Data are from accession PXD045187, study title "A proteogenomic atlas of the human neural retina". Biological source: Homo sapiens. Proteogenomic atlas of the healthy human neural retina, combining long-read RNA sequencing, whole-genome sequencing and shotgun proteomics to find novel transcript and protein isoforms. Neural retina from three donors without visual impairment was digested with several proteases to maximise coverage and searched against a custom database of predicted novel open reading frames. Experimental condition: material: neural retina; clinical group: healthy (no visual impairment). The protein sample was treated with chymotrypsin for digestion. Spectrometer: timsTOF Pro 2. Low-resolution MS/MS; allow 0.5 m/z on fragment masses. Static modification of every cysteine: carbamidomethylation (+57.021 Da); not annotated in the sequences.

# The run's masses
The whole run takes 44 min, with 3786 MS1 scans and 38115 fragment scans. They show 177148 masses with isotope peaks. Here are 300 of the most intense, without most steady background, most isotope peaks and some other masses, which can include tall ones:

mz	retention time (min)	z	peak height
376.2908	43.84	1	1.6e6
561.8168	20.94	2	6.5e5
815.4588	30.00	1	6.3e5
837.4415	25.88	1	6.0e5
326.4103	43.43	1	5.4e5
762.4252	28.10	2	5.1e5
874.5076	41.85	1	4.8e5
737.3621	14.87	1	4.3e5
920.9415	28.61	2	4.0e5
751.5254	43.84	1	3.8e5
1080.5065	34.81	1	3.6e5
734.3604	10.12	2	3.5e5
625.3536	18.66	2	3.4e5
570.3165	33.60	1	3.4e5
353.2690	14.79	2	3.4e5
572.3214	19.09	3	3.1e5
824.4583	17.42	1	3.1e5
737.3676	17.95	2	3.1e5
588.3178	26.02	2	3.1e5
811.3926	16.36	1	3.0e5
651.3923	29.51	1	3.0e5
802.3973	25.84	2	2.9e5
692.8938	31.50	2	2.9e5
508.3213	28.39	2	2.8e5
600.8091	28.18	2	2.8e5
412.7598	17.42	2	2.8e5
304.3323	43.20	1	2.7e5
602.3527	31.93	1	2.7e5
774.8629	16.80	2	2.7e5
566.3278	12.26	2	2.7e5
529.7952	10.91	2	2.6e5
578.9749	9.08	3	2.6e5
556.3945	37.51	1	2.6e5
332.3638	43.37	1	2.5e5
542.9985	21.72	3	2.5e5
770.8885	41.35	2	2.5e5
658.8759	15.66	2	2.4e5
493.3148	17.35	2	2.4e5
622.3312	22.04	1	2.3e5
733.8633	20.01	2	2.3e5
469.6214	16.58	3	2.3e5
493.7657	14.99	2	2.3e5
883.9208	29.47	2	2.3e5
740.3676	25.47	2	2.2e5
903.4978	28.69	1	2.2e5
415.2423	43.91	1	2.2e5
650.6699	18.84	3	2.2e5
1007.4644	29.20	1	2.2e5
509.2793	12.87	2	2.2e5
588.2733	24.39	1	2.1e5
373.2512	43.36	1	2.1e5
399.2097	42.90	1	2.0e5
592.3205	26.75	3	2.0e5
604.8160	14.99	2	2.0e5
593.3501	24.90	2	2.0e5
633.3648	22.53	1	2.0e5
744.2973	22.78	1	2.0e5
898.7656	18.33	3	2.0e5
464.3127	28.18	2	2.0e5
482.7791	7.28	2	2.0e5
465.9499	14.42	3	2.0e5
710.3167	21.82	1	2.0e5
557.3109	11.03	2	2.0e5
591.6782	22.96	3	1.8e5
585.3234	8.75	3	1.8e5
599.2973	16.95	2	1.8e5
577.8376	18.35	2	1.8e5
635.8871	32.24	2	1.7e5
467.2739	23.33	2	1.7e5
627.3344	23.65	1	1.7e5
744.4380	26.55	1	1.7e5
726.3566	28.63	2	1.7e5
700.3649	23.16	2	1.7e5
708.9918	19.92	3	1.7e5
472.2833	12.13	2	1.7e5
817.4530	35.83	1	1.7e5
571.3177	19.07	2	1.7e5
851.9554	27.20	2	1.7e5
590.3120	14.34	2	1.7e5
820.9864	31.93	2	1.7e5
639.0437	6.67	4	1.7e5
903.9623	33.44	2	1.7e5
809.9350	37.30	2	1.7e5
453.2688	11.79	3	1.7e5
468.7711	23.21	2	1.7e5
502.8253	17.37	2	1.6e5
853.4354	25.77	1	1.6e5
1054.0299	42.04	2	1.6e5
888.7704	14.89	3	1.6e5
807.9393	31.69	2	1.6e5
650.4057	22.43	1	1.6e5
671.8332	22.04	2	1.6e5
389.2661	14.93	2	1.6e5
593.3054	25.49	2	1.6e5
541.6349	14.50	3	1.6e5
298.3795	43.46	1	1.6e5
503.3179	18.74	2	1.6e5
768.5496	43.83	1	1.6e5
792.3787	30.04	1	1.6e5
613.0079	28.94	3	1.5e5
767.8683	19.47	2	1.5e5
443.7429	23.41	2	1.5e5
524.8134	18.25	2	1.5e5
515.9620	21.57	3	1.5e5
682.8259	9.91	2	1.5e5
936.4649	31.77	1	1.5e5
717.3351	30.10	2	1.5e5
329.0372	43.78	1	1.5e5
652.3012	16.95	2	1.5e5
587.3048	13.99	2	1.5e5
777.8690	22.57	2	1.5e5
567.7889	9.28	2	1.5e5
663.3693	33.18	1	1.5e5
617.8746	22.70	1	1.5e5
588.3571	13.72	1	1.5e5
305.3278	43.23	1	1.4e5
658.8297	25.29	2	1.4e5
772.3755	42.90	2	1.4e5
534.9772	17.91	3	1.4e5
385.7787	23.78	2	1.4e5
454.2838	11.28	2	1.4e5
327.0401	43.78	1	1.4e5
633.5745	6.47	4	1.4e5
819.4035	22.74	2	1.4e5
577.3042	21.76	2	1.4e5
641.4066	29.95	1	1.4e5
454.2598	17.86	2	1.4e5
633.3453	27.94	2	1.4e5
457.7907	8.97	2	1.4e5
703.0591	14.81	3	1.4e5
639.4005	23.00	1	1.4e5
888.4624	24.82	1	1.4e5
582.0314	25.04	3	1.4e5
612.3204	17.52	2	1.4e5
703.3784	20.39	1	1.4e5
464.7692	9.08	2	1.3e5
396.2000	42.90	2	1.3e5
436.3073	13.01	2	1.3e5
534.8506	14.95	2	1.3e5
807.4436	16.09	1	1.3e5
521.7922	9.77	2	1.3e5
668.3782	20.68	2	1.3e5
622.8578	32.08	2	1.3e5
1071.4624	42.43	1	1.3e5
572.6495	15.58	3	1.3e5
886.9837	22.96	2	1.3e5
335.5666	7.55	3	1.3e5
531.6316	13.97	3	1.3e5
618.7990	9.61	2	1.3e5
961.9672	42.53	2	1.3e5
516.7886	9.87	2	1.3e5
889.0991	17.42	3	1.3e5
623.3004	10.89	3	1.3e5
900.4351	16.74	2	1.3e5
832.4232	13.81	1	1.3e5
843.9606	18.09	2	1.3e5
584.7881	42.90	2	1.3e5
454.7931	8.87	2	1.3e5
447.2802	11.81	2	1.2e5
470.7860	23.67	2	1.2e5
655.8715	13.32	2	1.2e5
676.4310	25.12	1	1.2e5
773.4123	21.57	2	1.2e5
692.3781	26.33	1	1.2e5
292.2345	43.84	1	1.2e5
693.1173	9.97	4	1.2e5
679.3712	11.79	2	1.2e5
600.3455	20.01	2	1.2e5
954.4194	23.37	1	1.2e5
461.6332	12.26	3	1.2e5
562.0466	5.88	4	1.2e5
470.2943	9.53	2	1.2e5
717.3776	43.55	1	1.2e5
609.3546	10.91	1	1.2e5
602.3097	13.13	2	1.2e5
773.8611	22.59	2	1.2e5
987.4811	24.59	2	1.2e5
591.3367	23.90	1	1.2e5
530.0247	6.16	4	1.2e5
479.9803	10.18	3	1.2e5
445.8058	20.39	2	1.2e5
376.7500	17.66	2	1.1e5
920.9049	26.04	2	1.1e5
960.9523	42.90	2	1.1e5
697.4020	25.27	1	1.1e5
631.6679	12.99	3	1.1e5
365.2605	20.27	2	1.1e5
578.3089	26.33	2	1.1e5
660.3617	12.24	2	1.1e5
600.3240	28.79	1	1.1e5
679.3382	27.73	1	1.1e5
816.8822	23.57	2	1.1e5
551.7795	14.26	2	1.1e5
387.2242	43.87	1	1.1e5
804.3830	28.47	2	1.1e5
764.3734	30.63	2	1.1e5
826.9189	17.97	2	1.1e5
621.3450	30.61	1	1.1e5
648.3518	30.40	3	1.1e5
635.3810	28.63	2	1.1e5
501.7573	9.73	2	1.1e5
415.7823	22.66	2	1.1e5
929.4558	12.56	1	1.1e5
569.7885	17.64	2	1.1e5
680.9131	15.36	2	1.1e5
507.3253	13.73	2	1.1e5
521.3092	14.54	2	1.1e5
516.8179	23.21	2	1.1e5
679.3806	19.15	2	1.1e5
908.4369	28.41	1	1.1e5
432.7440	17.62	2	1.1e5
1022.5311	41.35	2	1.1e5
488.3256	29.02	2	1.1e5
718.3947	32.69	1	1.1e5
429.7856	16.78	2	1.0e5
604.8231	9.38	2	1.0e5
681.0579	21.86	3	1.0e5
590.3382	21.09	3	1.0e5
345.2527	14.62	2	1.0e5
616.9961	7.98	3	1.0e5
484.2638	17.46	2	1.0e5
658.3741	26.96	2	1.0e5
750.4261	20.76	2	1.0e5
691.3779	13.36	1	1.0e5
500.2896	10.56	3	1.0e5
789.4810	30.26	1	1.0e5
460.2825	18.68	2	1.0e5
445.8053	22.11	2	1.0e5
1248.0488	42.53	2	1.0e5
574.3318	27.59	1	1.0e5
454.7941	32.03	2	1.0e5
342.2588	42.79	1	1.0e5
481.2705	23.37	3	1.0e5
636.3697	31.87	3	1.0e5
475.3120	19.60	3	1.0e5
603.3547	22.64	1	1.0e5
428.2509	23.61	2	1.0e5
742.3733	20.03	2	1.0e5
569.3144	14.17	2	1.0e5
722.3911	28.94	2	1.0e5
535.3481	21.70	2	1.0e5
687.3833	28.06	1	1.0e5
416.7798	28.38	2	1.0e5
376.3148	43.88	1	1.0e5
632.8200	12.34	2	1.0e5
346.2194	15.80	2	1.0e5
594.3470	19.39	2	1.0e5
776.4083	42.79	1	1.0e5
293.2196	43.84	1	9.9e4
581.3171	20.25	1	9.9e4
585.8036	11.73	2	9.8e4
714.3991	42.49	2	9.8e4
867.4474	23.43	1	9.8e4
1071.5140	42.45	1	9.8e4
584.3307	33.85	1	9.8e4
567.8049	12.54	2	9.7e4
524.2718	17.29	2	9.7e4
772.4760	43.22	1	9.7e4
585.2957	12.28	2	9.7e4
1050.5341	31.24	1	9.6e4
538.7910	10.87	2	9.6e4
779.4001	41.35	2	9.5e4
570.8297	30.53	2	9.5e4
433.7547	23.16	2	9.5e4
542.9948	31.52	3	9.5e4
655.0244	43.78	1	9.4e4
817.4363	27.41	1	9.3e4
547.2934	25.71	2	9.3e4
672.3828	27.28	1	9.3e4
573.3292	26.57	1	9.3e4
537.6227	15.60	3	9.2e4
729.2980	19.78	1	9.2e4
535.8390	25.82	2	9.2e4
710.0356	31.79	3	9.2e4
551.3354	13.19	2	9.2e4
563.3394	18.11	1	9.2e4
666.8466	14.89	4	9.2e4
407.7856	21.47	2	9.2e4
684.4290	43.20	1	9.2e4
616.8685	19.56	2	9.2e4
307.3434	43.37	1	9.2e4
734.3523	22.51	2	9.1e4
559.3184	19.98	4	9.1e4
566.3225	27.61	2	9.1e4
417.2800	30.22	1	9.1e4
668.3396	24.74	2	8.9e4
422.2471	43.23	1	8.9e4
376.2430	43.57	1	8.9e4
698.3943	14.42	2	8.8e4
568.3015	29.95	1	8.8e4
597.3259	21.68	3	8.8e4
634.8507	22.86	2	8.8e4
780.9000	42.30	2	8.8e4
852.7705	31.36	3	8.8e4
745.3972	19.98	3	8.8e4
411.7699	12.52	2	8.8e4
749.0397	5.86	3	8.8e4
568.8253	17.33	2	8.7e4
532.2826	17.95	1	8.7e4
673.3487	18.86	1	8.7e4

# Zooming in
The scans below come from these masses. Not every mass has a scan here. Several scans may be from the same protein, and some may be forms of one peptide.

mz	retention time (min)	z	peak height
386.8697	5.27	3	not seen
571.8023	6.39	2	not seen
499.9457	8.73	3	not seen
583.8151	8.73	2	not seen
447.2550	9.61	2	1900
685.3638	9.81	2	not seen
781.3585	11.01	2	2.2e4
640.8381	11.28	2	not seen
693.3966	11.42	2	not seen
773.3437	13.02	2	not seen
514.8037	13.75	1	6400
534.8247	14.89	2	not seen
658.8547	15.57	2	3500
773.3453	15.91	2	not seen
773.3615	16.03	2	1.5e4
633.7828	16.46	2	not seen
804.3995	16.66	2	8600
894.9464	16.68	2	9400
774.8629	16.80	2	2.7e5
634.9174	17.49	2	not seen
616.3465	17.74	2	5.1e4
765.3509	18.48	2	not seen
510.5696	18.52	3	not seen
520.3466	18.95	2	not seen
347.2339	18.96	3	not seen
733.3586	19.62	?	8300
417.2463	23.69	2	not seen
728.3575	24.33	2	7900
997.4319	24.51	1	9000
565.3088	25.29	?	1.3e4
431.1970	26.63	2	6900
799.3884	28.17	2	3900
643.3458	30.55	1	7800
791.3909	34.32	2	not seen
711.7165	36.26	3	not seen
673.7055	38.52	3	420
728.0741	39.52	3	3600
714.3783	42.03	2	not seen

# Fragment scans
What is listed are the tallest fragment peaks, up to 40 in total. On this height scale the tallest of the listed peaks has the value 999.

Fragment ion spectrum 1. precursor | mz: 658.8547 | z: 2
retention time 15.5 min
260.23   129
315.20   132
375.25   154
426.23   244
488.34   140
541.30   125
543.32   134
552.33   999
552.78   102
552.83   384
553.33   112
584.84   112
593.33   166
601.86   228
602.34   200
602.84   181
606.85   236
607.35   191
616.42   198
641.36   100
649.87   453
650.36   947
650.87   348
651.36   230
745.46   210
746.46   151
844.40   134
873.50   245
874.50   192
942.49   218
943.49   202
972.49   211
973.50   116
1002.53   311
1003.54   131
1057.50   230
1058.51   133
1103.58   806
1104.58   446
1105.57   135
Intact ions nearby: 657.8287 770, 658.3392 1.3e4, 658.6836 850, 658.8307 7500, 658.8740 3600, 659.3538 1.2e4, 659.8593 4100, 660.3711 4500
Match: NVTEQEKIDKL (secure)
Fragment assignments: y9(2+) = 552.33, y9 = 1103.58, prec-H2O(2+) = 649.87, y9 iso1 = 1104.58, y8 = 1002.53, y7 = 873.50, b4-H2O = 426.23, b9 = 1057.50, y10(2+) = 601.86, b8 = 942.49, y6 = 745.46, y5 = 616.42, y3 = 375.25, y4 = 488.34, b9 iso1 = 1058.51, b3 = 315.20, y8 iso1 = 1003.54, y2 = 260.23

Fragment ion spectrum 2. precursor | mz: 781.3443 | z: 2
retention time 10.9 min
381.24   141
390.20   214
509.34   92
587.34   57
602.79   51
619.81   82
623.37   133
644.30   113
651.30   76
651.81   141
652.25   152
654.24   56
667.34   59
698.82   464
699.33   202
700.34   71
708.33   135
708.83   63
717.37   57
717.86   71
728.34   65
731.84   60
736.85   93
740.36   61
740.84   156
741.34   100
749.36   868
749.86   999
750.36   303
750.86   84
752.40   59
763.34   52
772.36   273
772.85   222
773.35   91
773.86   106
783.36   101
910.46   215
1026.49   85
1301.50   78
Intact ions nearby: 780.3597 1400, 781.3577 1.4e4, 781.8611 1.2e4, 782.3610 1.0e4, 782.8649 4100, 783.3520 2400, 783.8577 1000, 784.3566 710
Match: M[Oxidation]IEM[Oxidation]DGTENKSKF (secure)
Fragment assignments: b12(2+) or y12-H2O(2+) = 698.82, prec-H2O(2+) = 772.36, y8 = 910.46, b3 = 390.20, b5 = 652.25, y3 = 381.24, y5 = 623.37, y4 = 509.34, y11 = 1301.50, y11(2+) = 651.30, y6 = 752.40

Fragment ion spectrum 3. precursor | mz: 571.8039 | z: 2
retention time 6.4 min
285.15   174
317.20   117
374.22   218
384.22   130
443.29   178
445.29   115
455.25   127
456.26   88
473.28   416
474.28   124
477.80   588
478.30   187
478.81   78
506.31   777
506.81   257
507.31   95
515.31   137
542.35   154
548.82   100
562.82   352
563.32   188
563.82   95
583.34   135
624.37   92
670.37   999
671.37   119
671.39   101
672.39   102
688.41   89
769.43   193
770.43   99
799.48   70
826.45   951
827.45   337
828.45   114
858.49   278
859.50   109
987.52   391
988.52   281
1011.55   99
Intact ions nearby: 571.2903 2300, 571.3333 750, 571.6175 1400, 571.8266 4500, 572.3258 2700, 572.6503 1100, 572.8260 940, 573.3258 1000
Match: MGKGVSKAVEH (secure)
Fragment assignments: y6 = 670.37, y8 = 826.45, y10(2+) = 506.31, y9(2+) = 477.80, b5 = 473.28, b10 = 987.52, prec-H2O(2+) = 562.82, y8 iso1 = 827.45, b10 iso1 = 988.52, b9 = 858.49, b4 = 374.22, y7 = 769.43, y2 = 285.15, b6-H2O = 542.35, y5 = 583.34, y3 = 384.22, y4 = 455.25, b5 iso1 = 474.28, b3 = 317.20, a5 = 445.29, b9 iso1 = 859.50, y10 = 1011.55, y7 iso1 = 770.43, b7 = 688.41

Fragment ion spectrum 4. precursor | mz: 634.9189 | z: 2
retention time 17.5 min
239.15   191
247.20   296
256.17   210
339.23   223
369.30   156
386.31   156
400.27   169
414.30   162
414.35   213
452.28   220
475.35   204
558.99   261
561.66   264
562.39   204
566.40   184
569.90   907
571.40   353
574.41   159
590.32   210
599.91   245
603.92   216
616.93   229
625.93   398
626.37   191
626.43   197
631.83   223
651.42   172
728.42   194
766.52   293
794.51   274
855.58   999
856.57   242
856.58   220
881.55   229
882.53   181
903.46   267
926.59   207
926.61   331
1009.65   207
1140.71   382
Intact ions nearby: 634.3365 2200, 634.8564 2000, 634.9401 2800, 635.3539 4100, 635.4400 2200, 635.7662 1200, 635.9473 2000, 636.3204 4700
Match: KTIAPALVSKKL (secure)
Fragment assignments: y8 = 855.58, prec-H2O(2+) = 625.93, y11 = 1140.71, y9 = 926.61, a8 = 766.52, b8 = 794.51, y8 iso1 = 856.57, b9 = 881.55, b4 = 414.35, b10 = 1009.65, y4 = 475.35, y5 = 574.41, a4 = 386.31

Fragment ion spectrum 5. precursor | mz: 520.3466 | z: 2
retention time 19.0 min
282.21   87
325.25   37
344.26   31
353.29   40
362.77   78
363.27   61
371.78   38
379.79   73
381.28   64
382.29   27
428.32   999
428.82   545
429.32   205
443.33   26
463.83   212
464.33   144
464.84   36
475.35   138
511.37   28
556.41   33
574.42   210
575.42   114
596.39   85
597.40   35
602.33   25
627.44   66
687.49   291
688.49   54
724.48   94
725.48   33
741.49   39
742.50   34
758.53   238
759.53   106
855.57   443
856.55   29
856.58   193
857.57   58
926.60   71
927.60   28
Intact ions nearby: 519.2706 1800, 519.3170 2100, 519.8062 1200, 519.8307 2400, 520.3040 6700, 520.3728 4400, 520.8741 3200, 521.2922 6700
Relative to scan 4, the neutral mass is about 229.14 Da lighter. The peaks in common include scan 4's y4, y5, y8 and y9.
Match: IAPALVSKKL (secure)
Fragment assignments: y8(2+) = 428.32, y8 = 855.57, y6 = 687.49, y7 = 758.53, y9(2+) = 463.83, y5 = 574.42, y4 = 475.35, y7 iso1 = 759.53, b3 = 282.21, y7(2+) = 379.79, y9 = 926.60, y6 iso1 = 688.49, b4 = 353.29, y7-NH3 = 741.49, a4 = 325.25, y5-H2O = 556.41, y6(2+) = 344.26, y8 iso1 = 856.55, prec-H2O(2+) = 511.37, y9 iso1 = 927.60

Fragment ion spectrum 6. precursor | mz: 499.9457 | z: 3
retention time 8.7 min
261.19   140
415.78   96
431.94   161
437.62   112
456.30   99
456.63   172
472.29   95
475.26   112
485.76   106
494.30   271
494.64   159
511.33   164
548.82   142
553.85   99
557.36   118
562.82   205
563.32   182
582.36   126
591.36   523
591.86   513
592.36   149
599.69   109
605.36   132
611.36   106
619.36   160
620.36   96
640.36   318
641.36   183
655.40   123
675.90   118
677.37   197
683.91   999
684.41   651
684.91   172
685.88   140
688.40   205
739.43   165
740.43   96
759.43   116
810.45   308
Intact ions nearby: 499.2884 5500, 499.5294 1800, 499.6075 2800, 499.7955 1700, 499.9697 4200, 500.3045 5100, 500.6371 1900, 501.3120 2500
Against scan 3, the neutral mass is about 355.22 Da heavier. Recurring here: that scan's b7. Shifted by that mass, divided by the ion's charge: that scan's y2 to 640.36 (y5 here), y3 to 739.43 (y6 here), y4 to 810.45 (y7 here), y9(2+) to 655.40 (y12(2+) here), y10(2+) to 683.91 (y13(2+) here).
Match: MGKGVSKAVEHINK (secure)
Fragment assignments: y13(2+) = 683.91, y11(2+) = 591.36, y5 = 640.36, y7 = 810.45, b7 = 688.40, b11(2+) or y10(2+) = 562.82, y6 = 739.43, y4 = 511.33, b12(2+) = 619.36, y2 = 261.19, y12(2+) = 655.40, b8 = 759.43, y13(3+) or b5-NH3 = 456.30, b11-H2O(2+) or y10-H2O(2+) = 553.85, y6 iso1 = 740.43

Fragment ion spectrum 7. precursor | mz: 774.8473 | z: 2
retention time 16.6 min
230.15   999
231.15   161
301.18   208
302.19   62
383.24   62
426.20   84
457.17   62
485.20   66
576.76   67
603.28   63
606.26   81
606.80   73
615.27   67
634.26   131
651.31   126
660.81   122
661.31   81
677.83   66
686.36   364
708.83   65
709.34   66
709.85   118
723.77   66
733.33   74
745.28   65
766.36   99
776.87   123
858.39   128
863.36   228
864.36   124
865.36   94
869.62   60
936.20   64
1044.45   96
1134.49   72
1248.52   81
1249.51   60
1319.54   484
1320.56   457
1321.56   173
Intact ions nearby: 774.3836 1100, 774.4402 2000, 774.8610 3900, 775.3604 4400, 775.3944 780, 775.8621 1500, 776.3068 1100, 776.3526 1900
Match: GKDATNVGDEGGFAPN (probable)
Fragment assignments: y2 = 230.15, b14 = 1319.54, b14 iso1 = 1320.56, b7 = 686.36, y9 = 863.36, y3 or b3 = 301.18, b9 = 858.39, b14-H2O(2+) = 651.31, y9 iso1 = 864.36, b11 = 1044.45, y13 or b13 = 1248.52, b15(2+) = 708.83

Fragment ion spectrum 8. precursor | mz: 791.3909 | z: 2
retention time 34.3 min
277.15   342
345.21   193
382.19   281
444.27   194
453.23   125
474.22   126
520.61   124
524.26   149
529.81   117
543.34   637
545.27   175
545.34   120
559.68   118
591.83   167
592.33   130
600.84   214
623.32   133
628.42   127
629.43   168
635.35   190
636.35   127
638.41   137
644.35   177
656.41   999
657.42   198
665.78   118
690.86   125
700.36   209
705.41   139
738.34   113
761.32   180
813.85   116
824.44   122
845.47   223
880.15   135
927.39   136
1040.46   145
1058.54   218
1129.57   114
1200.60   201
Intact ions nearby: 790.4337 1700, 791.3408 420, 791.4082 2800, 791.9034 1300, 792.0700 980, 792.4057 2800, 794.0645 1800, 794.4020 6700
Match: TDKVVIGMDVAASEF (secure)
Fragment assignments: b6 = 656.41, b5 = 543.34, y2-H2O = 277.15, y3 = 382.19, b10 = 1058.54, b12(2+) = 600.84, b12 = 1200.60, b6 iso1 = 657.42, b4 = 444.27, b3 = 345.21, b13(2+) = 644.35, y5 = 524.26, b6-H2O = 638.41, y6 = 623.32, a6 = 628.42, y4 = 453.23, b10(2+) = 529.81, b11 = 1129.57, y7 = 738.34

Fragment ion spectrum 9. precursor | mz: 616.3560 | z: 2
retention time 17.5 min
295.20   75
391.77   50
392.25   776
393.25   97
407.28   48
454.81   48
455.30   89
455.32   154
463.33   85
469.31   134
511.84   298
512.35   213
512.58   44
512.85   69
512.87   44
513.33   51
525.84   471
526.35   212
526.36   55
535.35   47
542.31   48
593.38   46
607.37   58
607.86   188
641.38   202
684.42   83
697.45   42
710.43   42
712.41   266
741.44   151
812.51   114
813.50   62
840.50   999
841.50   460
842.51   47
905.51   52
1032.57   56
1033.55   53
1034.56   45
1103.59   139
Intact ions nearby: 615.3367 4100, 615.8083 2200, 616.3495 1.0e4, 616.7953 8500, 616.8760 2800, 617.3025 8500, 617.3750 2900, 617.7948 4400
Match: KAGAVEKGVPLY (secure)
Fragment assignments: b9 = 840.50, y3 = 392.25, b11(2+) = 525.84, b9 iso1 = 841.50, b8 = 741.44, y11 = 1103.59, b10(2+) = 469.31, a9 = 812.51, y3 iso1 = 393.25, b7 = 684.42, y2 = 295.20, prec-H2O(2+) = 607.37

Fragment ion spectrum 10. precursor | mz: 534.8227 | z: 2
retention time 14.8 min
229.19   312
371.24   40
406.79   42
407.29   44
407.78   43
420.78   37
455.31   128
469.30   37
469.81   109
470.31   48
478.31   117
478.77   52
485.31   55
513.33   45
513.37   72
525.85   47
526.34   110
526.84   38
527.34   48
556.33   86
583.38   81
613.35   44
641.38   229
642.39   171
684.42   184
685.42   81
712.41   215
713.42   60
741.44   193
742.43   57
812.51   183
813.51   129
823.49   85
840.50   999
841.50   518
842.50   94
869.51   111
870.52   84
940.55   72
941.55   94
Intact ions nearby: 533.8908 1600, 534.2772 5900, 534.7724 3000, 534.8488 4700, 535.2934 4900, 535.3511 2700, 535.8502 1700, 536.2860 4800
Compared with scan 9, this peptide measures about 163.07 Da lighter. Recurring here: that scan's b7, b9 and b10(2+). Moved by the same mass: that scan's y11 to 940.55 (y10 here).
Match: KAGAVEKGVPL (secure)
Fragment assignments: b9 = 840.50, b9 iso1 = 841.50, y2 or a3 = 229.19, y7 or b8 = 741.44, b7 = 684.42, y8 = 812.51, y6 = 642.39, y9 = 869.51, b6 = 556.33, b9-NH3 = 823.49, b7 iso1 = 685.42, y5 = 513.37, y10 = 940.55, prec-H2O(2+) = 525.85, y8(2+) = 406.79, b9(2+) = 420.78, b10(2+) = 469.30

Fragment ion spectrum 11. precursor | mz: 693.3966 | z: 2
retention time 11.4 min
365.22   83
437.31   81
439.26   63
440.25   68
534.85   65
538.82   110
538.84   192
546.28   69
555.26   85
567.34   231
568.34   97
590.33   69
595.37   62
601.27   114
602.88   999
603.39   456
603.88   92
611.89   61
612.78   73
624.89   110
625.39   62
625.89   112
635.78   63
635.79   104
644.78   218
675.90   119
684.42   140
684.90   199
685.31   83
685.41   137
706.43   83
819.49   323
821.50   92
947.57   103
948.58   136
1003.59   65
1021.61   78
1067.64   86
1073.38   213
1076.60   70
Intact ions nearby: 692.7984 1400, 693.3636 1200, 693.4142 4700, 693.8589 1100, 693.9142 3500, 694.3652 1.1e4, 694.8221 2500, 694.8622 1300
Match: HNLKNVIKEKY (secure)
Fragment assignments: b10(2+) = 602.88, b7 = 819.49, y4 = 567.34, b9(2+) = 538.84, prec-H2O(2+) = 684.42, y10(2+) = 624.89, b8 = 947.57, y4 iso1 = 568.34, b3 = 365.22, b6 = 706.43, y8 = 1021.61, b9 = 1076.60, b5-NH3 = 590.33, y8-H2O = 1003.59, y3 = 439.26

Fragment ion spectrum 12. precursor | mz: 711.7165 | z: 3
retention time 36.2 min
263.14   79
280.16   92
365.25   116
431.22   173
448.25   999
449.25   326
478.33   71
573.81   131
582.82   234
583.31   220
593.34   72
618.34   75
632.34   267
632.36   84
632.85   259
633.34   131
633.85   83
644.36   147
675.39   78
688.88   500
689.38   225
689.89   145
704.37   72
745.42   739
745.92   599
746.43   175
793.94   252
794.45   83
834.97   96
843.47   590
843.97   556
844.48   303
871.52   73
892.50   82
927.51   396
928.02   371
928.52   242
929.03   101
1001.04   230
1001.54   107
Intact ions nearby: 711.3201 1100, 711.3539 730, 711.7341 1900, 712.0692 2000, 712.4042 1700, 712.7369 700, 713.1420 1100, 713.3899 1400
Match: RHIADLAGNSEVILPVPAFN (secure)
Fragment assignments: y4 = 448.25, b14(2+) = 745.42, b16(2+) = 843.47, b13(2+) = 688.88, b18(2+) = 927.51, y4 iso1 = 449.25, b12(2+) = 632.34, b15(2+) = 793.94, b11(2+) = 582.82, b19(2+) = 1001.04, y4-NH3 = 431.22, y6 = 644.36, b11-H2O(2+) = 573.81, y2 = 280.16, y2-NH3 = 263.14, b5 = 593.34, b4 = 478.33

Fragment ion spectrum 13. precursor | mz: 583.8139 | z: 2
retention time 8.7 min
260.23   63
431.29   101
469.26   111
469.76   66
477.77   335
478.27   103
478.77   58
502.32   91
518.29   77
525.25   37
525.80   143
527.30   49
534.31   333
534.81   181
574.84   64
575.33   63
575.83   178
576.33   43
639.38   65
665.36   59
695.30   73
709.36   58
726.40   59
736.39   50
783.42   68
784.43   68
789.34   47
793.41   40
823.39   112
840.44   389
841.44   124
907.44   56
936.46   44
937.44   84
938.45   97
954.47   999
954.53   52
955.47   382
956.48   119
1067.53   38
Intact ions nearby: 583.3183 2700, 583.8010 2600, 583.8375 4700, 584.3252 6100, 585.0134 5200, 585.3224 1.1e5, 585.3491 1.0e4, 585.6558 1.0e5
Match: VINGGSHAGNKL (secure)
Fragment assignments: y10 = 954.47, y9 = 840.44, y10(2+) = 477.77, y11(2+) = 534.31, y9 iso1 = 841.44, y9-NH3 = 823.39, y4 = 431.29, y5 = 502.32, y10-NH3 = 937.44, b11(2+) = 518.29, y8 = 783.42, y6 = 639.38, prec-H2O(2+) = 574.84, y2 = 260.23, b7 = 665.36, y7 = 726.40, y7-NH3 = 709.36, b10 = 907.44, b8 = 736.39, y10-H2O = 936.46, b9 = 793.41, y11 = 1067.53, y11-H2O(2+) = 525.25

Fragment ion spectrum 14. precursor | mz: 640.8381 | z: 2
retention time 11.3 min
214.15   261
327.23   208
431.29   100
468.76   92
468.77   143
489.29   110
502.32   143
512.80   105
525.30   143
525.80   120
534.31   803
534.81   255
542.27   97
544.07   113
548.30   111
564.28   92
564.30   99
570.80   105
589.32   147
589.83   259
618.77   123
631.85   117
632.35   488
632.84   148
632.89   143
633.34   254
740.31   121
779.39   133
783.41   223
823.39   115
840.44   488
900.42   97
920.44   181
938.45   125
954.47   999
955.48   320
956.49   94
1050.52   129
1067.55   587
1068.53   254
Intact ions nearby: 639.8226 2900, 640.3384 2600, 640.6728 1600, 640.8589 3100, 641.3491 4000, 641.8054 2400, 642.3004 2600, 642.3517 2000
Relative to scan 13, the neutral mass is about 114.05 Da heavier. The peaks in common include that scan's y4, y5, y8, y9, y10, y11 and y11(2+). Shifted by that mass: that scan's b7 to 779.39 (b8 here).
Match: NVINGGSHAGNKL (secure)
Fragment assignments: y10 = 954.47, y11(2+) = 534.31, y11 = 1067.55, y9 = 840.44, y10 iso1 = 955.48, b2 = 214.15, y11 iso1 = 1068.53, y8 = 783.41, b3 = 327.23, y5 = 502.32, b8 = 779.39, y11-NH3 = 1050.52, prec-H2O(2+) = 631.85, y9-NH3 = 823.39, y4 = 431.29

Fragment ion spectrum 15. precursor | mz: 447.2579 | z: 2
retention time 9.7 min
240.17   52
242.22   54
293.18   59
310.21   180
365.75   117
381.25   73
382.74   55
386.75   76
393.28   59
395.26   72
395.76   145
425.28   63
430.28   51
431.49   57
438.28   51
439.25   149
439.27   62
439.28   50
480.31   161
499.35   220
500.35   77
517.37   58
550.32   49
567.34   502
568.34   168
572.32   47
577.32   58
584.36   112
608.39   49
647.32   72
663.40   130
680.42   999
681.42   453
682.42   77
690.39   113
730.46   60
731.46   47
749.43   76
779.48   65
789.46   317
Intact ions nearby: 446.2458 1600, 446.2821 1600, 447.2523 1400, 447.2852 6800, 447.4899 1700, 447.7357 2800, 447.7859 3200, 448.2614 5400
Against scan 11, this peptide measures about 492.28 Da lighter. The peaks in common include that scan's y3 and y4. Shifted by that mass: that scan's b9 to 584.36 (b5 here).
Match: NVIKEKY (secure)
Fragment assignments: y5 = 680.42, y4 = 567.34, y5 iso1 = 681.42, y2 or b3-NH3 = 310.21, y4 iso1 = 568.34, y3 = 439.25, y5-NH3 = 663.40, b5 = 584.36, y6 = 779.48, y2-NH3 = 293.18, y4-NH3 = 550.32

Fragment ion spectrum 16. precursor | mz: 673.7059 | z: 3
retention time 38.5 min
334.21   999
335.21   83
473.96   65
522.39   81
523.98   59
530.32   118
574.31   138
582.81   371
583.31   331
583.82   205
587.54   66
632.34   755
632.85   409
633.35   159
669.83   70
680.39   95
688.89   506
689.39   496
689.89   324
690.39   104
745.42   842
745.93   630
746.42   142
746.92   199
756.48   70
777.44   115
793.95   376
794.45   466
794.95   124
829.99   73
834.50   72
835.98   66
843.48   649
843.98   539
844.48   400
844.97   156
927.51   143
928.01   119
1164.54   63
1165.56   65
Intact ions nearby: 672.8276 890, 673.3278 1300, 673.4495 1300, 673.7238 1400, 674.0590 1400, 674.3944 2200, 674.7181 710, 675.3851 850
Compared with scan 12, the neutral mass is about 114.03 Da lighter. Shared peaks include that scan's b11(2+), b12(2+), b13(2+), b14(2+), b15(2+), b16(2+) and b18(2+). Shifted by that mass: that scan's y4 to 334.21 (y3 here), y6 to 530.32 (y5 here).
Match: RHIADLAGNSEVILPVPAF (secure)
Fragment assignments: y3 = 334.21, b14(2+) = 745.42, b12(2+) = 632.34, b16(2+) = 843.48, b13(2+) = 688.89, b15(2+) = 793.95, b11(2+) = 582.81, b18(2+) = 927.51, y5 = 530.32, b7 = 777.44, b8 = 834.50, y7 = 756.48, b11 = 1164.54

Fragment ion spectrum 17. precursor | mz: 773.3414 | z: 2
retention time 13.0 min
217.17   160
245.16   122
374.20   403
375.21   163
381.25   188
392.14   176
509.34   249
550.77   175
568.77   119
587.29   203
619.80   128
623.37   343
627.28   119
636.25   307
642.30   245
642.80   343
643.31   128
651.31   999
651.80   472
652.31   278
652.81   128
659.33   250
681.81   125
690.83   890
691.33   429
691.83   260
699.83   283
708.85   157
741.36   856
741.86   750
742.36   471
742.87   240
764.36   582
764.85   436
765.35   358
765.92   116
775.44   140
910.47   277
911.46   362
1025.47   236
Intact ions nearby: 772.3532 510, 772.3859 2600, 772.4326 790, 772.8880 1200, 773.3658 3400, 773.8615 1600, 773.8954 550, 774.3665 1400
Relative to scan 2, the neutral mass is about 16.01 Da lighter. Recurring here: that scan's y3, y4, y5, y8 and y11(2+). Moved by the same mass: that scan's b3 to 374.20, b5 to 636.25.
Match: MIEM[Oxidation]DGTENKSKF (favoured) or M[Oxidation]IEMDGTENKSKF (outside chance)
The doubt is over which residue is modified.
Fragment assignments, assuming the first: y11(2+) = 651.31, b12(2+) = 690.83, prec-H2O(2+) = 764.36, b3 = 374.20, y5 = 623.37, b5 = 636.25, y8 = 910.47, y4 = 509.34, y11-H2O(2+) = 642.30, y9 = 1025.47, y3 = 381.25, a2 = 217.17, b2 = 245.16

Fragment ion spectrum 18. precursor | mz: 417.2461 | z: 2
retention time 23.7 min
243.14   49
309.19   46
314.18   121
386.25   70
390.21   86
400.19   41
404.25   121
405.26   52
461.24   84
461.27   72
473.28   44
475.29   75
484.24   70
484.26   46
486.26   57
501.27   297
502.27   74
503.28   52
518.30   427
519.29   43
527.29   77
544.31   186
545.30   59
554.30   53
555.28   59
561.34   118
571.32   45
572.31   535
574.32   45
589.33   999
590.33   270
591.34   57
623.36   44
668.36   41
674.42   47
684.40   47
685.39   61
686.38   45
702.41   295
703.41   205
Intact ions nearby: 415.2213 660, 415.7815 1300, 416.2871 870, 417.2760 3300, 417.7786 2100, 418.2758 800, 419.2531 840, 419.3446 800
Match: KFGANAIL (favoured) or KNFQALL (outside chance)
The fragments do not clearly separate these candidates.
Fragment assignments, assuming the first: b6 = 589.33, b6-NH3 = 572.31, b5 = 518.30, y5 or b5-NH3 = 501.27, b7 = 702.41, b6 iso1 = 590.33, b4 = 404.25, a6 = 561.34, b4-H2O = 386.25, b7-NH3 = 685.39, a7 = 674.42, b7-H2O = 684.40, y5-NH3 = 484.26, b6-H2O = 571.32, b5 iso1 = 519.29

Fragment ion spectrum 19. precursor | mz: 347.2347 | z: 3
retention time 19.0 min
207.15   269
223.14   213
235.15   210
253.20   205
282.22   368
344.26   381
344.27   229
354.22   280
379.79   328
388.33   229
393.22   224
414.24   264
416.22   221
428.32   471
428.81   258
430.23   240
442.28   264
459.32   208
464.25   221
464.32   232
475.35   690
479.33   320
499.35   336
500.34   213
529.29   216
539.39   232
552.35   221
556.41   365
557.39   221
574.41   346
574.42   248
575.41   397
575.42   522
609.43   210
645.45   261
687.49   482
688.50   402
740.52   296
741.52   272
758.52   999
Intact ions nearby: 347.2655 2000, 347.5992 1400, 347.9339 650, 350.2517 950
The same neutral mass as scan 5, at another charge and at about the same time. The peaks in common include that scan's b3, y4, y5, y6, y6(2+), y7, y7(2+) and y8(2+).
Match: IAPALVSKKL (secure)
Fragment assignments: y7 = 758.52, y4 = 475.35, y6 = 687.49, y8(2+) = 428.32, y6(2+) = 344.26, b3 = 282.22, y5 = 574.41, y7(2+) = 379.79, y7-H2O = 740.52, y3 = 388.33

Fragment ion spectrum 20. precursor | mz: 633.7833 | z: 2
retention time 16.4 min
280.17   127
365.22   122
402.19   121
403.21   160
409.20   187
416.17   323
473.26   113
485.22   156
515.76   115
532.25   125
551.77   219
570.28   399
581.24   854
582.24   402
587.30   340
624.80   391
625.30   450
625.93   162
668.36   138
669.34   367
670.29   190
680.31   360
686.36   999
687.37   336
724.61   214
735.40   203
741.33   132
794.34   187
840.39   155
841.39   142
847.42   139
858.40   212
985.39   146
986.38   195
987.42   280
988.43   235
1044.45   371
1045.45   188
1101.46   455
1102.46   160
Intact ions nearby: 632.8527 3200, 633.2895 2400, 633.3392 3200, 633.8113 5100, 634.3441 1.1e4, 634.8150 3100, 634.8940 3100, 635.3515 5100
Relative to scan 7, the neutral mass is about 282.13 Da lighter. Shared peaks include scan 7's b7, b9 and b11. Moved by the same mass: that scan's y9 to 581.24 (y6 here).
Match: GKDATNVGDEGGF (secure)
Fragment assignments: b7 = 686.36, y6 = 581.24, b12 = 1101.46, y6 iso1 = 582.24, b6-NH3 = 570.28, prec-H2O(2+) = 624.80, b11 = 1044.45, b7-NH3 = 669.34, y7 = 680.31, b6 = 587.30, b7 iso1 = 687.37, b10 = 987.42, b9 = 858.40, b7-NH3 iso1 = 670.29, b11 iso1 = 1045.45, y4 = 409.20, y8 = 794.34, b12 iso1 = 1102.46, b9-H2O = 840.39, b7-H2O = 668.36, y3 = 280.17, b5 = 473.26

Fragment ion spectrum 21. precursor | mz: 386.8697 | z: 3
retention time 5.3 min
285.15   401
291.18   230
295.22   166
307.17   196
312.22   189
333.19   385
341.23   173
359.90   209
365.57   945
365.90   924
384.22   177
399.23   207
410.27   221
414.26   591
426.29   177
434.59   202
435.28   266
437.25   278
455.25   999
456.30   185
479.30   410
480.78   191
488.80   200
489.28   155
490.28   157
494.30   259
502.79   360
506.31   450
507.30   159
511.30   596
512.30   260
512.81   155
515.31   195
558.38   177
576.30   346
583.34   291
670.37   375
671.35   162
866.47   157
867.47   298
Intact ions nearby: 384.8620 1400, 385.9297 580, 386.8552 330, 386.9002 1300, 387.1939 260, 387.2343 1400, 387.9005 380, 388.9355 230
Compared with scan 3, this peptide measures about 15.99 Da heavier. Recurring here: scan 3's y2, y3, y4, y5, y6 and y10(2+). Shifted by that mass: that scan's b3 to 333.19, b5 to 489.28.
Match: M[Oxidation]GKGVSKAVEH (secure)
Fragment assignments: y4 = 455.25, y10(2+) = 506.31, y2 = 285.15, b3 = 333.19, y6 = 670.37, b6 = 576.30, y5 = 583.34, y4-H2O = 437.25, y4 iso1 = 456.30, y3 = 384.22, y6 iso1 = 671.35, b5 = 489.28

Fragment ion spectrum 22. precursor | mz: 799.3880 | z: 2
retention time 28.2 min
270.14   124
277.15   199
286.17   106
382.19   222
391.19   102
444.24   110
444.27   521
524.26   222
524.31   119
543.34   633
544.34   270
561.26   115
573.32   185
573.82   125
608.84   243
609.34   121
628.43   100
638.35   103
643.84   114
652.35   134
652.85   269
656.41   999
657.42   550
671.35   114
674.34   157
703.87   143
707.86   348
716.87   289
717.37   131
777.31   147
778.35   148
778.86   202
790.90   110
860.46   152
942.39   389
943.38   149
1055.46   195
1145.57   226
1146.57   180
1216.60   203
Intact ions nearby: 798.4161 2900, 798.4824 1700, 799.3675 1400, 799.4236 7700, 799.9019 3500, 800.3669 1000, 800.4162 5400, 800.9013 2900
Compared with scan 8, the neutral mass is about 15.99 Da heavier. The peaks in common include that scan's b4, b5, b6, y3 and y5. Moved by the same mass, divided by the ion's charge: scan 8's b11 to 1145.57, b12 to 1216.60, b12(2+) to 608.84, b13(2+) to 652.35.
Match: TDKVVIGM[Oxidation]DVAASEF (secure)
Fragment assignments: b6 = 656.41, b5 = 543.34, b6 iso1 = 657.42, b4 = 444.27, y9 = 942.39, b14-H2O(2+) = 707.86, b14(2+) = 716.87, b5 iso1 = 544.34, b12(2+) = 608.84, b11 = 1145.57, y5 = 524.26, y3 = 382.19, b12 = 1216.60, y2-H2O = 277.15, y10 = 1055.46, b11(2+) = 573.32, b11 iso1 = 1146.57, b8 = 860.46, y9 iso1 = 943.38, b13(2+) = 652.35, b6-H2O = 638.35, a6 = 628.43

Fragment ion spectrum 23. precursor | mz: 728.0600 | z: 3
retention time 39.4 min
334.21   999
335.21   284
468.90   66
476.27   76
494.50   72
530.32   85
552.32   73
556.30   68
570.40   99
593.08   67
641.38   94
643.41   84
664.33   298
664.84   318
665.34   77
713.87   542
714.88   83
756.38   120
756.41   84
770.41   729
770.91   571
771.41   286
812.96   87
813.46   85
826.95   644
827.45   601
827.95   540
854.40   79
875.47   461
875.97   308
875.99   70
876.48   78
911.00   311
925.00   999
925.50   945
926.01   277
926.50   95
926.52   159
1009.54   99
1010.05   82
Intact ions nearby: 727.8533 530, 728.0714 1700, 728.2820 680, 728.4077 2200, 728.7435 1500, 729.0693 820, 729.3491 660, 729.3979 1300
Against scan 16, this peptide measures about 163.06 Da heavier. The peaks in common include that scan's y3 and y5. Moved by the same mass, divided by the ion's charge: that scan's b11(2+) to 664.33 (b12(2+) here), b12(2+) to 713.87 (b13(2+) here), b13(2+) to 770.41 (b14(2+) here), b14(2+) to 826.95 (b15(2+) here), b15(2+) to 875.47 (b16(2+) here).
Match: YRHIADLAGNSEVILPVPAF (secure)
Fragment assignments: y3 = 334.21, b17(2+) = 925.00, b14(2+) = 770.41, b15(2+) = 826.95, b13(2+) = 713.87, b16(2+) = 875.47, b12(2+) = 664.33, b6 = 756.38, b4 = 570.40, b19(2+) = 1009.54, b5 = 641.38, y5 = 530.32, y6 = 643.41, y19(2+) = 1010.05, y17-H2O(2+) = 854.40, b13(3+) = 476.27, b4-H2O = 552.32, b10(2+) = 556.30

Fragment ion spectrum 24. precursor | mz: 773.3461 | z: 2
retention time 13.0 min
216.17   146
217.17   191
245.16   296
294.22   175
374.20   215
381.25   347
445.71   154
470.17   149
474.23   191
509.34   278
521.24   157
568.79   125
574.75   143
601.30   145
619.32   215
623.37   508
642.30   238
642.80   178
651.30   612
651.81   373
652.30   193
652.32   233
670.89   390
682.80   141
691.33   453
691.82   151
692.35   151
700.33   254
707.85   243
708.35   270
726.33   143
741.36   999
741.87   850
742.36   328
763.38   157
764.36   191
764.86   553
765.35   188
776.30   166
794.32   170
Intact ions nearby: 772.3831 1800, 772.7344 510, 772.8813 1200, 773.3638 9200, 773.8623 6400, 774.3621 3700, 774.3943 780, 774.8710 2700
Against scan 2, this peptide measures about 16.00 Da lighter. The peaks in common include that scan's y3, y4, y5 and y11(2+). Shifted by that mass: scan 2's b3 to 374.20.
Match: MIEM[Oxidation]DGTENKSKF (secure)
Fragment assignments: y11(2+) = 651.30, y5 = 623.37, y3 = 381.25, b2 = 245.16, y4 = 509.34, y12(2+) = 707.85, b3 = 374.20, a2 = 217.17, prec-H2O(2+) = 764.36, y2 = 294.22, b7 = 794.32, b7-H2O = 776.30, b4 = 521.24

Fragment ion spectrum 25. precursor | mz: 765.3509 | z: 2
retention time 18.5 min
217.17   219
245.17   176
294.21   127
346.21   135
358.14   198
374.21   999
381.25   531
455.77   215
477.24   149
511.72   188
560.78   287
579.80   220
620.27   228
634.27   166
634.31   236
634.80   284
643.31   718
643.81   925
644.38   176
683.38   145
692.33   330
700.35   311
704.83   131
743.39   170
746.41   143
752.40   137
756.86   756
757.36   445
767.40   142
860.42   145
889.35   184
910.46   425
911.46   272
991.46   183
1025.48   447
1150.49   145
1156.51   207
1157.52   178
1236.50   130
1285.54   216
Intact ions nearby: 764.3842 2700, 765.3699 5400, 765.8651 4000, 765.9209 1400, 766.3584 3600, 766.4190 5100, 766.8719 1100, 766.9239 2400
Against scan 24, this peptide measures about 15.99 Da lighter. Shared peaks include scan 24's b2, b3, y2 and y3. Shifted by that mass, divided by the ion's charge: scan 24's y11(2+) to 643.31.
Match: MIEMDGTENKSKF (secure)
Fragment assignments: b3 = 374.21, y11(2+) = 643.31, y3 = 381.25, y9 = 1025.48, y8 = 910.46, y8 iso1 = 911.46, y11-H2O(2+) = 634.31, b5 = 620.27, a2 = 217.17, y11 = 1285.54, y8(2+) = 455.77, y10 = 1156.51, b8-H2O = 889.35, y10 iso1 = 1157.52, b2 = 245.17, a4 = 477.24, y6 = 752.40, a3 = 346.21, b11 = 1236.50, y2 = 294.21

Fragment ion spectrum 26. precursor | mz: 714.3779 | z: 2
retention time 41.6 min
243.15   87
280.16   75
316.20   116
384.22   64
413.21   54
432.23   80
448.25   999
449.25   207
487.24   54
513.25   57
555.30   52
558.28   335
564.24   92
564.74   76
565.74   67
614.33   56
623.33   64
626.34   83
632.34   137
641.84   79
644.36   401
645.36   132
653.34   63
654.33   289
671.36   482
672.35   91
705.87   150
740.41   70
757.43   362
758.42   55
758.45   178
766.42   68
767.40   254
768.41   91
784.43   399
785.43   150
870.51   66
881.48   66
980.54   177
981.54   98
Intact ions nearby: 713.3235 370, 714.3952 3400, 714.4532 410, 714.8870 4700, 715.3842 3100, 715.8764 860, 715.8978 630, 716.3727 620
Match: AGNSDLILPVPAFN (probable)
Fragment assignments: y4 = 448.25, b7 = 671.36, y6 = 644.36, b8 = 784.43, y7 = 757.43, b6 = 558.28, b7-NH3 = 654.33, b8-NH3 = 767.40, y4 iso1 = 449.25, b10 = 980.54, b8 iso1 = 785.43, y6 iso1 = 645.36, b10 iso1 = 981.54, b7 iso1 = 672.35, b8-NH3 iso1 = 768.41, b3 = 243.15, y6-H2O = 626.34, y2 = 280.16, y7-NH3 = 740.41, b8-H2O = 766.42, y8 = 870.51, b9 = 881.48, b7-H2O = 653.34, y7 iso1 = 758.42

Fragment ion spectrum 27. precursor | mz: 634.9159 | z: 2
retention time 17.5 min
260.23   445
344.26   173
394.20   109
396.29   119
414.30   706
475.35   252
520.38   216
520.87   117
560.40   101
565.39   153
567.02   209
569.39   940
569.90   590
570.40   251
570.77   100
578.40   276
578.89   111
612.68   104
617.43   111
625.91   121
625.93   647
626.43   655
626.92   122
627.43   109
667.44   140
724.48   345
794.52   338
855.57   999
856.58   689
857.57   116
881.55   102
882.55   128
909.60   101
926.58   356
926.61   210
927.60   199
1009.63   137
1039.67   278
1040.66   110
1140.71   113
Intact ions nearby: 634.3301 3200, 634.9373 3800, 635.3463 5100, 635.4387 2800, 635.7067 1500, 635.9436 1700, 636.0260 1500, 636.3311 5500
Same precursor as scan 4 and at about the same time. The peaks in common include scan 4's b4, b8, b9, b10, y4, y8, y9 and y11.
Match: KTIAPALVSKKL (secure)
Fragment assignments: y8 = 855.57, b11(2+) = 569.39, b4 = 414.30, y8 iso1 = 856.58, prec-H2O(2+) = 625.93, y2 = 260.23, y9 = 926.58, b8 = 794.52, y10 = 1039.67, y4 = 475.35, y10(2+) = 520.38, y6(2+) = 344.26, b6-NH3 = 565.39, a7 = 667.44, b10 = 1009.63, b4-H2O = 396.29, y11 = 1140.71, y10 iso1 = 1040.66, b9 = 881.55, y9-NH3 = 909.60

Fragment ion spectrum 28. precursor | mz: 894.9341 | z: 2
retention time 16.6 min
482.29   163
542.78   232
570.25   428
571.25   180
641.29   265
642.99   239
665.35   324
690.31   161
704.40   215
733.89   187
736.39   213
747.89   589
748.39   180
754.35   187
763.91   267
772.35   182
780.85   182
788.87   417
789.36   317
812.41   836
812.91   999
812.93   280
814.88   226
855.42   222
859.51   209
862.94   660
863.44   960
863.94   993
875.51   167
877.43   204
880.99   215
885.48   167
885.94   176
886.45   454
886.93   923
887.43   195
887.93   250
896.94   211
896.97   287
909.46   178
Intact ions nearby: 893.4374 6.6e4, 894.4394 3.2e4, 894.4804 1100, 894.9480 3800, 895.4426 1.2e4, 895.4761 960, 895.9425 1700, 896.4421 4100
Compared with scan 13, this peptide measures about 622.24 Da heavier. Recurring here: that scan's b7 and b8. Shifted by that mass, divided by the ion's charge: that scan's y10(2+) to 788.87 (y15(2+) here).
Match: VINGGSHAGNKLAM[Oxidation]QEF (secure)
Fragment assignments: y4 = 570.25, y15(2+) = 788.87, b7 = 665.35, y5 = 641.29, b8 = 736.39, y6 = 754.35, y4 iso1 = 571.25, prec-H2O(2+) = 885.94

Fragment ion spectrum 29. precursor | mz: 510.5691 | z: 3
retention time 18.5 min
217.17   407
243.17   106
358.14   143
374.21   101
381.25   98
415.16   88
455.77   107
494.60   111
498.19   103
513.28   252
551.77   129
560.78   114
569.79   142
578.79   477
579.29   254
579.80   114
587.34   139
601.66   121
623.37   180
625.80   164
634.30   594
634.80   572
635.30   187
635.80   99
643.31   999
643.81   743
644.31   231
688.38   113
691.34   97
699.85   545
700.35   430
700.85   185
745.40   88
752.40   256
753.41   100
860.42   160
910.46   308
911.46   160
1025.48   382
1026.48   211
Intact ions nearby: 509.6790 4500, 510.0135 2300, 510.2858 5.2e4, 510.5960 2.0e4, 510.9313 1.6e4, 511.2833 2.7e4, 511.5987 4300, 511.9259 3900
Same neutral mass as scan 25, in a different charge state and at about the same time. Recurring here: scan 25's b3, y3, y6, y8, y9 and y11(2+).
Match: MIEMDGTENKSKF (secure)
Fragment assignments: y11(2+) = 643.31, y12(2+) = 699.85, y10(2+) = 578.79, a2 = 217.17, y9 = 1025.48, y8 = 910.46, y6 = 752.40, y9(2+) = 513.28, y9 iso1 = 1026.48, y5 = 623.37, y8 iso1 = 911.46, y10-H2O(2+) = 569.79, y8(2+) or b12(3+) = 455.77, b3 = 374.21, y6 iso1 = 753.41, y3 = 381.25

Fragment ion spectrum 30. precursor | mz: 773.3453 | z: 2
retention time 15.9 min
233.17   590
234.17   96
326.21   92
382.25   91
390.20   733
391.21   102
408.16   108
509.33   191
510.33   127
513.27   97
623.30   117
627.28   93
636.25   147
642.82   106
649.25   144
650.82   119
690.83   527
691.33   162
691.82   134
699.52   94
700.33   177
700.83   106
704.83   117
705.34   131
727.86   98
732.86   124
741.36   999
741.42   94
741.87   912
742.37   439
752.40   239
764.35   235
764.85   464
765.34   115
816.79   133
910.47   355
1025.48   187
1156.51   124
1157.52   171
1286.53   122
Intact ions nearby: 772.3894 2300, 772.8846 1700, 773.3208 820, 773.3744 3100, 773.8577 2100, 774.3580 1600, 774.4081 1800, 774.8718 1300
Against scan 2, this peptide measures about 16.00 Da lighter. Recurring here: that scan's b3, y4, y5, y6 and y8. Shifted by that mass: that scan's b5 to 636.25.
Match: M[Oxidation]IEMDGTENKSKF (secure)
Fragment assignments: b3 = 390.20, a2 = 233.17, b12(2+) or y12-H2O(2+) = 690.83, y8 = 910.47, y6 = 752.40, prec-H2O(2+) = 764.35, y4 = 509.33, y9 = 1025.48, y12(2+) = 700.33, b5 = 636.25, y10 = 1156.51, y5 = 623.30, b3 iso1 = 391.21, y9(2+) = 513.27

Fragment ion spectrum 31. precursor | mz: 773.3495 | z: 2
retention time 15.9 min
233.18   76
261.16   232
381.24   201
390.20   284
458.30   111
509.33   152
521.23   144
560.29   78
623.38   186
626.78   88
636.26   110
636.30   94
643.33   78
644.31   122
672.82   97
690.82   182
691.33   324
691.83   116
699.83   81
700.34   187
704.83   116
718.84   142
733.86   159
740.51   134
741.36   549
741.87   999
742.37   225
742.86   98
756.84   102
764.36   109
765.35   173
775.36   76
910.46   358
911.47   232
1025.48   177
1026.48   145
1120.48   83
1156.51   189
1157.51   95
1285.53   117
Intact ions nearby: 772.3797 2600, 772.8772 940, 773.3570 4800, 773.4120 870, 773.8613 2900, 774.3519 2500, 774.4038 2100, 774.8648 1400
The same precursor as scan 24, but 3 min later. A modification may sit on another residue here, which would move the fragments between the two sites. The peaks in common include that scan's b4, y3, y4 and y5.
Match: M[Oxidation]IEMDGTENKSKF (secure)
Fragment assignments: y8 = 910.46, b3 = 390.20, b2 = 261.16, y8 iso1 = 911.47, y3 = 381.24, y10 = 1156.51, y5 = 623.38, b12(2+) or y12-H2O(2+) = 690.82, y9 = 1025.48, y4 = 509.33, y9 iso1 = 1026.48, b4 = 521.23, y11 = 1285.53, b5 = 636.26, prec-H2O(2+) = 764.36, y10 iso1 = 1157.51, b11(2+) = 626.78, y12(2+) = 699.83, y11(2+) = 643.33, a2 = 233.18

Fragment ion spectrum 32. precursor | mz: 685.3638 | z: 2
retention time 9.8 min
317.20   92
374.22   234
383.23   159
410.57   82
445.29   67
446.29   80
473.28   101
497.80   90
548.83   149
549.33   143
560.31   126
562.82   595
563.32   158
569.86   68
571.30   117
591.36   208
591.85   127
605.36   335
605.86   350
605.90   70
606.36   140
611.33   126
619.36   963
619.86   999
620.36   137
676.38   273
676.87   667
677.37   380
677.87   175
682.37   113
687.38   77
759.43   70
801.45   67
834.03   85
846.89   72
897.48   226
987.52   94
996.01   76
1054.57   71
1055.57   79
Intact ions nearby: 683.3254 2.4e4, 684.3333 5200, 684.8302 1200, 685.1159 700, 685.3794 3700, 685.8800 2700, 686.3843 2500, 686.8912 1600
Against scan 6, this peptide measures about 128.10 Da lighter. Recurring here: scan 6's b8 and b12(2+). Moved by the same mass, divided by the ion's charge: scan 6's b7 to 560.31 (b6 here), y4 to 383.23 (y3 here), y6 to 611.33 (y5 here), y7 to 682.37 (y6 here), y12(2+) to 591.36 (y11(2+) here).
Match: MGKGVSKAVEHIN (secure)
Fragment assignments: y12(2+) = 619.86, b12(2+) = 619.36, b11(2+) = 562.82, prec-H2O(2+) = 676.38, b4 = 374.22, y8 = 897.48, y11(2+) = 591.36, y3 = 383.23, y5 = 611.33, b6 = 560.31, y6 = 682.37, b5 = 473.28, b10 = 987.52, b3 = 317.20, b8 = 759.43, a5 = 445.29

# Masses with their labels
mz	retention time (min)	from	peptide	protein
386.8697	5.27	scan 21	M[Oxidation]GKGVSKAVEH	ENO1
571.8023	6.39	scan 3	MGKGVSKAVEH	ENO1
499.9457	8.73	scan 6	MGKGVSKAVEHINK	ENO1
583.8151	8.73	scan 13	VINGGSHAGNKL	ENO1 (or a close relative)
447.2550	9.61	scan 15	NVIKEKY	ENO1
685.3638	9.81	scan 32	MGKGVSKAVEHIN	ENO1
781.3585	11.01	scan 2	M[Oxidation]IEM[Oxidation]DGTENKSKF	ENO1
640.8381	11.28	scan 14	NVINGGSHAGNKL	ENO1 (or a close relative)
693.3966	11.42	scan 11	HNLKNVIKEKY	ENO1
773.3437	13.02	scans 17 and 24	MIEM[Oxidation]DGTENKSKF	ENO1
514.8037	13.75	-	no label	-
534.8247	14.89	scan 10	KAGAVEKGVPL	ENO1
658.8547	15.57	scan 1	NVTEQEKIDKL	ENO1
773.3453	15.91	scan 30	M[Oxidation]IEMDGTENKSKF	ENO1
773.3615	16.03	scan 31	M[Oxidation]IEMDGTENKSKF	ENO1
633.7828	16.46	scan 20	GKDATNVGDEGGF	ENO1 (or a close relative)
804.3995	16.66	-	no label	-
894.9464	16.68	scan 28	VINGGSHAGNKLAM[Oxidation]QEF	ENO1 (or a close relative)
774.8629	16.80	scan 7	GKDATNVGDEGGFAPN	ENO1 (or a close relative)
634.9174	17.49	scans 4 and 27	KTIAPALVSKKL	ENO1
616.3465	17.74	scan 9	KAGAVEKGVPLY	ENO1
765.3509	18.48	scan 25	MIEMDGTENKSKF	ENO1
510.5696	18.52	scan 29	MIEMDGTENKSKF	ENO1
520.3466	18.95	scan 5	IAPALVSKKL	ENO1
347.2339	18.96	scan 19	IAPALVSKKL	ENO1
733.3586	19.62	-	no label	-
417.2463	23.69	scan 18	KFGANAIL (uncertain)	ENO1 (or a close relative), if the peptide is right
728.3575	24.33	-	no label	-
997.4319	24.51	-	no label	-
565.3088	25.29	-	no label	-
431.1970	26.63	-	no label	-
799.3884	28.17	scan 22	TDKVVIGM[Oxidation]DVAASEF	ENO1
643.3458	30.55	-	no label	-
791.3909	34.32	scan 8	TDKVVIGMDVAASEF	ENO1
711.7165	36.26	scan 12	RHIADLAGNSEVILPVPAFN	ENO1
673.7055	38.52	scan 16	RHIADLAGNSEVILPVPAF	ENO1
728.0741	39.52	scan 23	YRHIADLAGNSEVILPVPAF	ENO1
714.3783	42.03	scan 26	AGNSDLILPVPAFN	-

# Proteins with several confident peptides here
- Scans 1, 2, 3, 4, 5, 6, 7, 8, 9, 10, 11, 12, 13, 14, 15, 16, 17, 19, 20, 21, 22, 23, 24, 25, 27, 28, 29, 30, 31 and 32: 20 peptides of Alpha-enolase (ENO1, P06733). These scans cover residues 58-106, 120-168, 190-216 and 237-251 of its 434 residues. 5 of the peptides could also come from a close relative. Scan 18 may belong here too.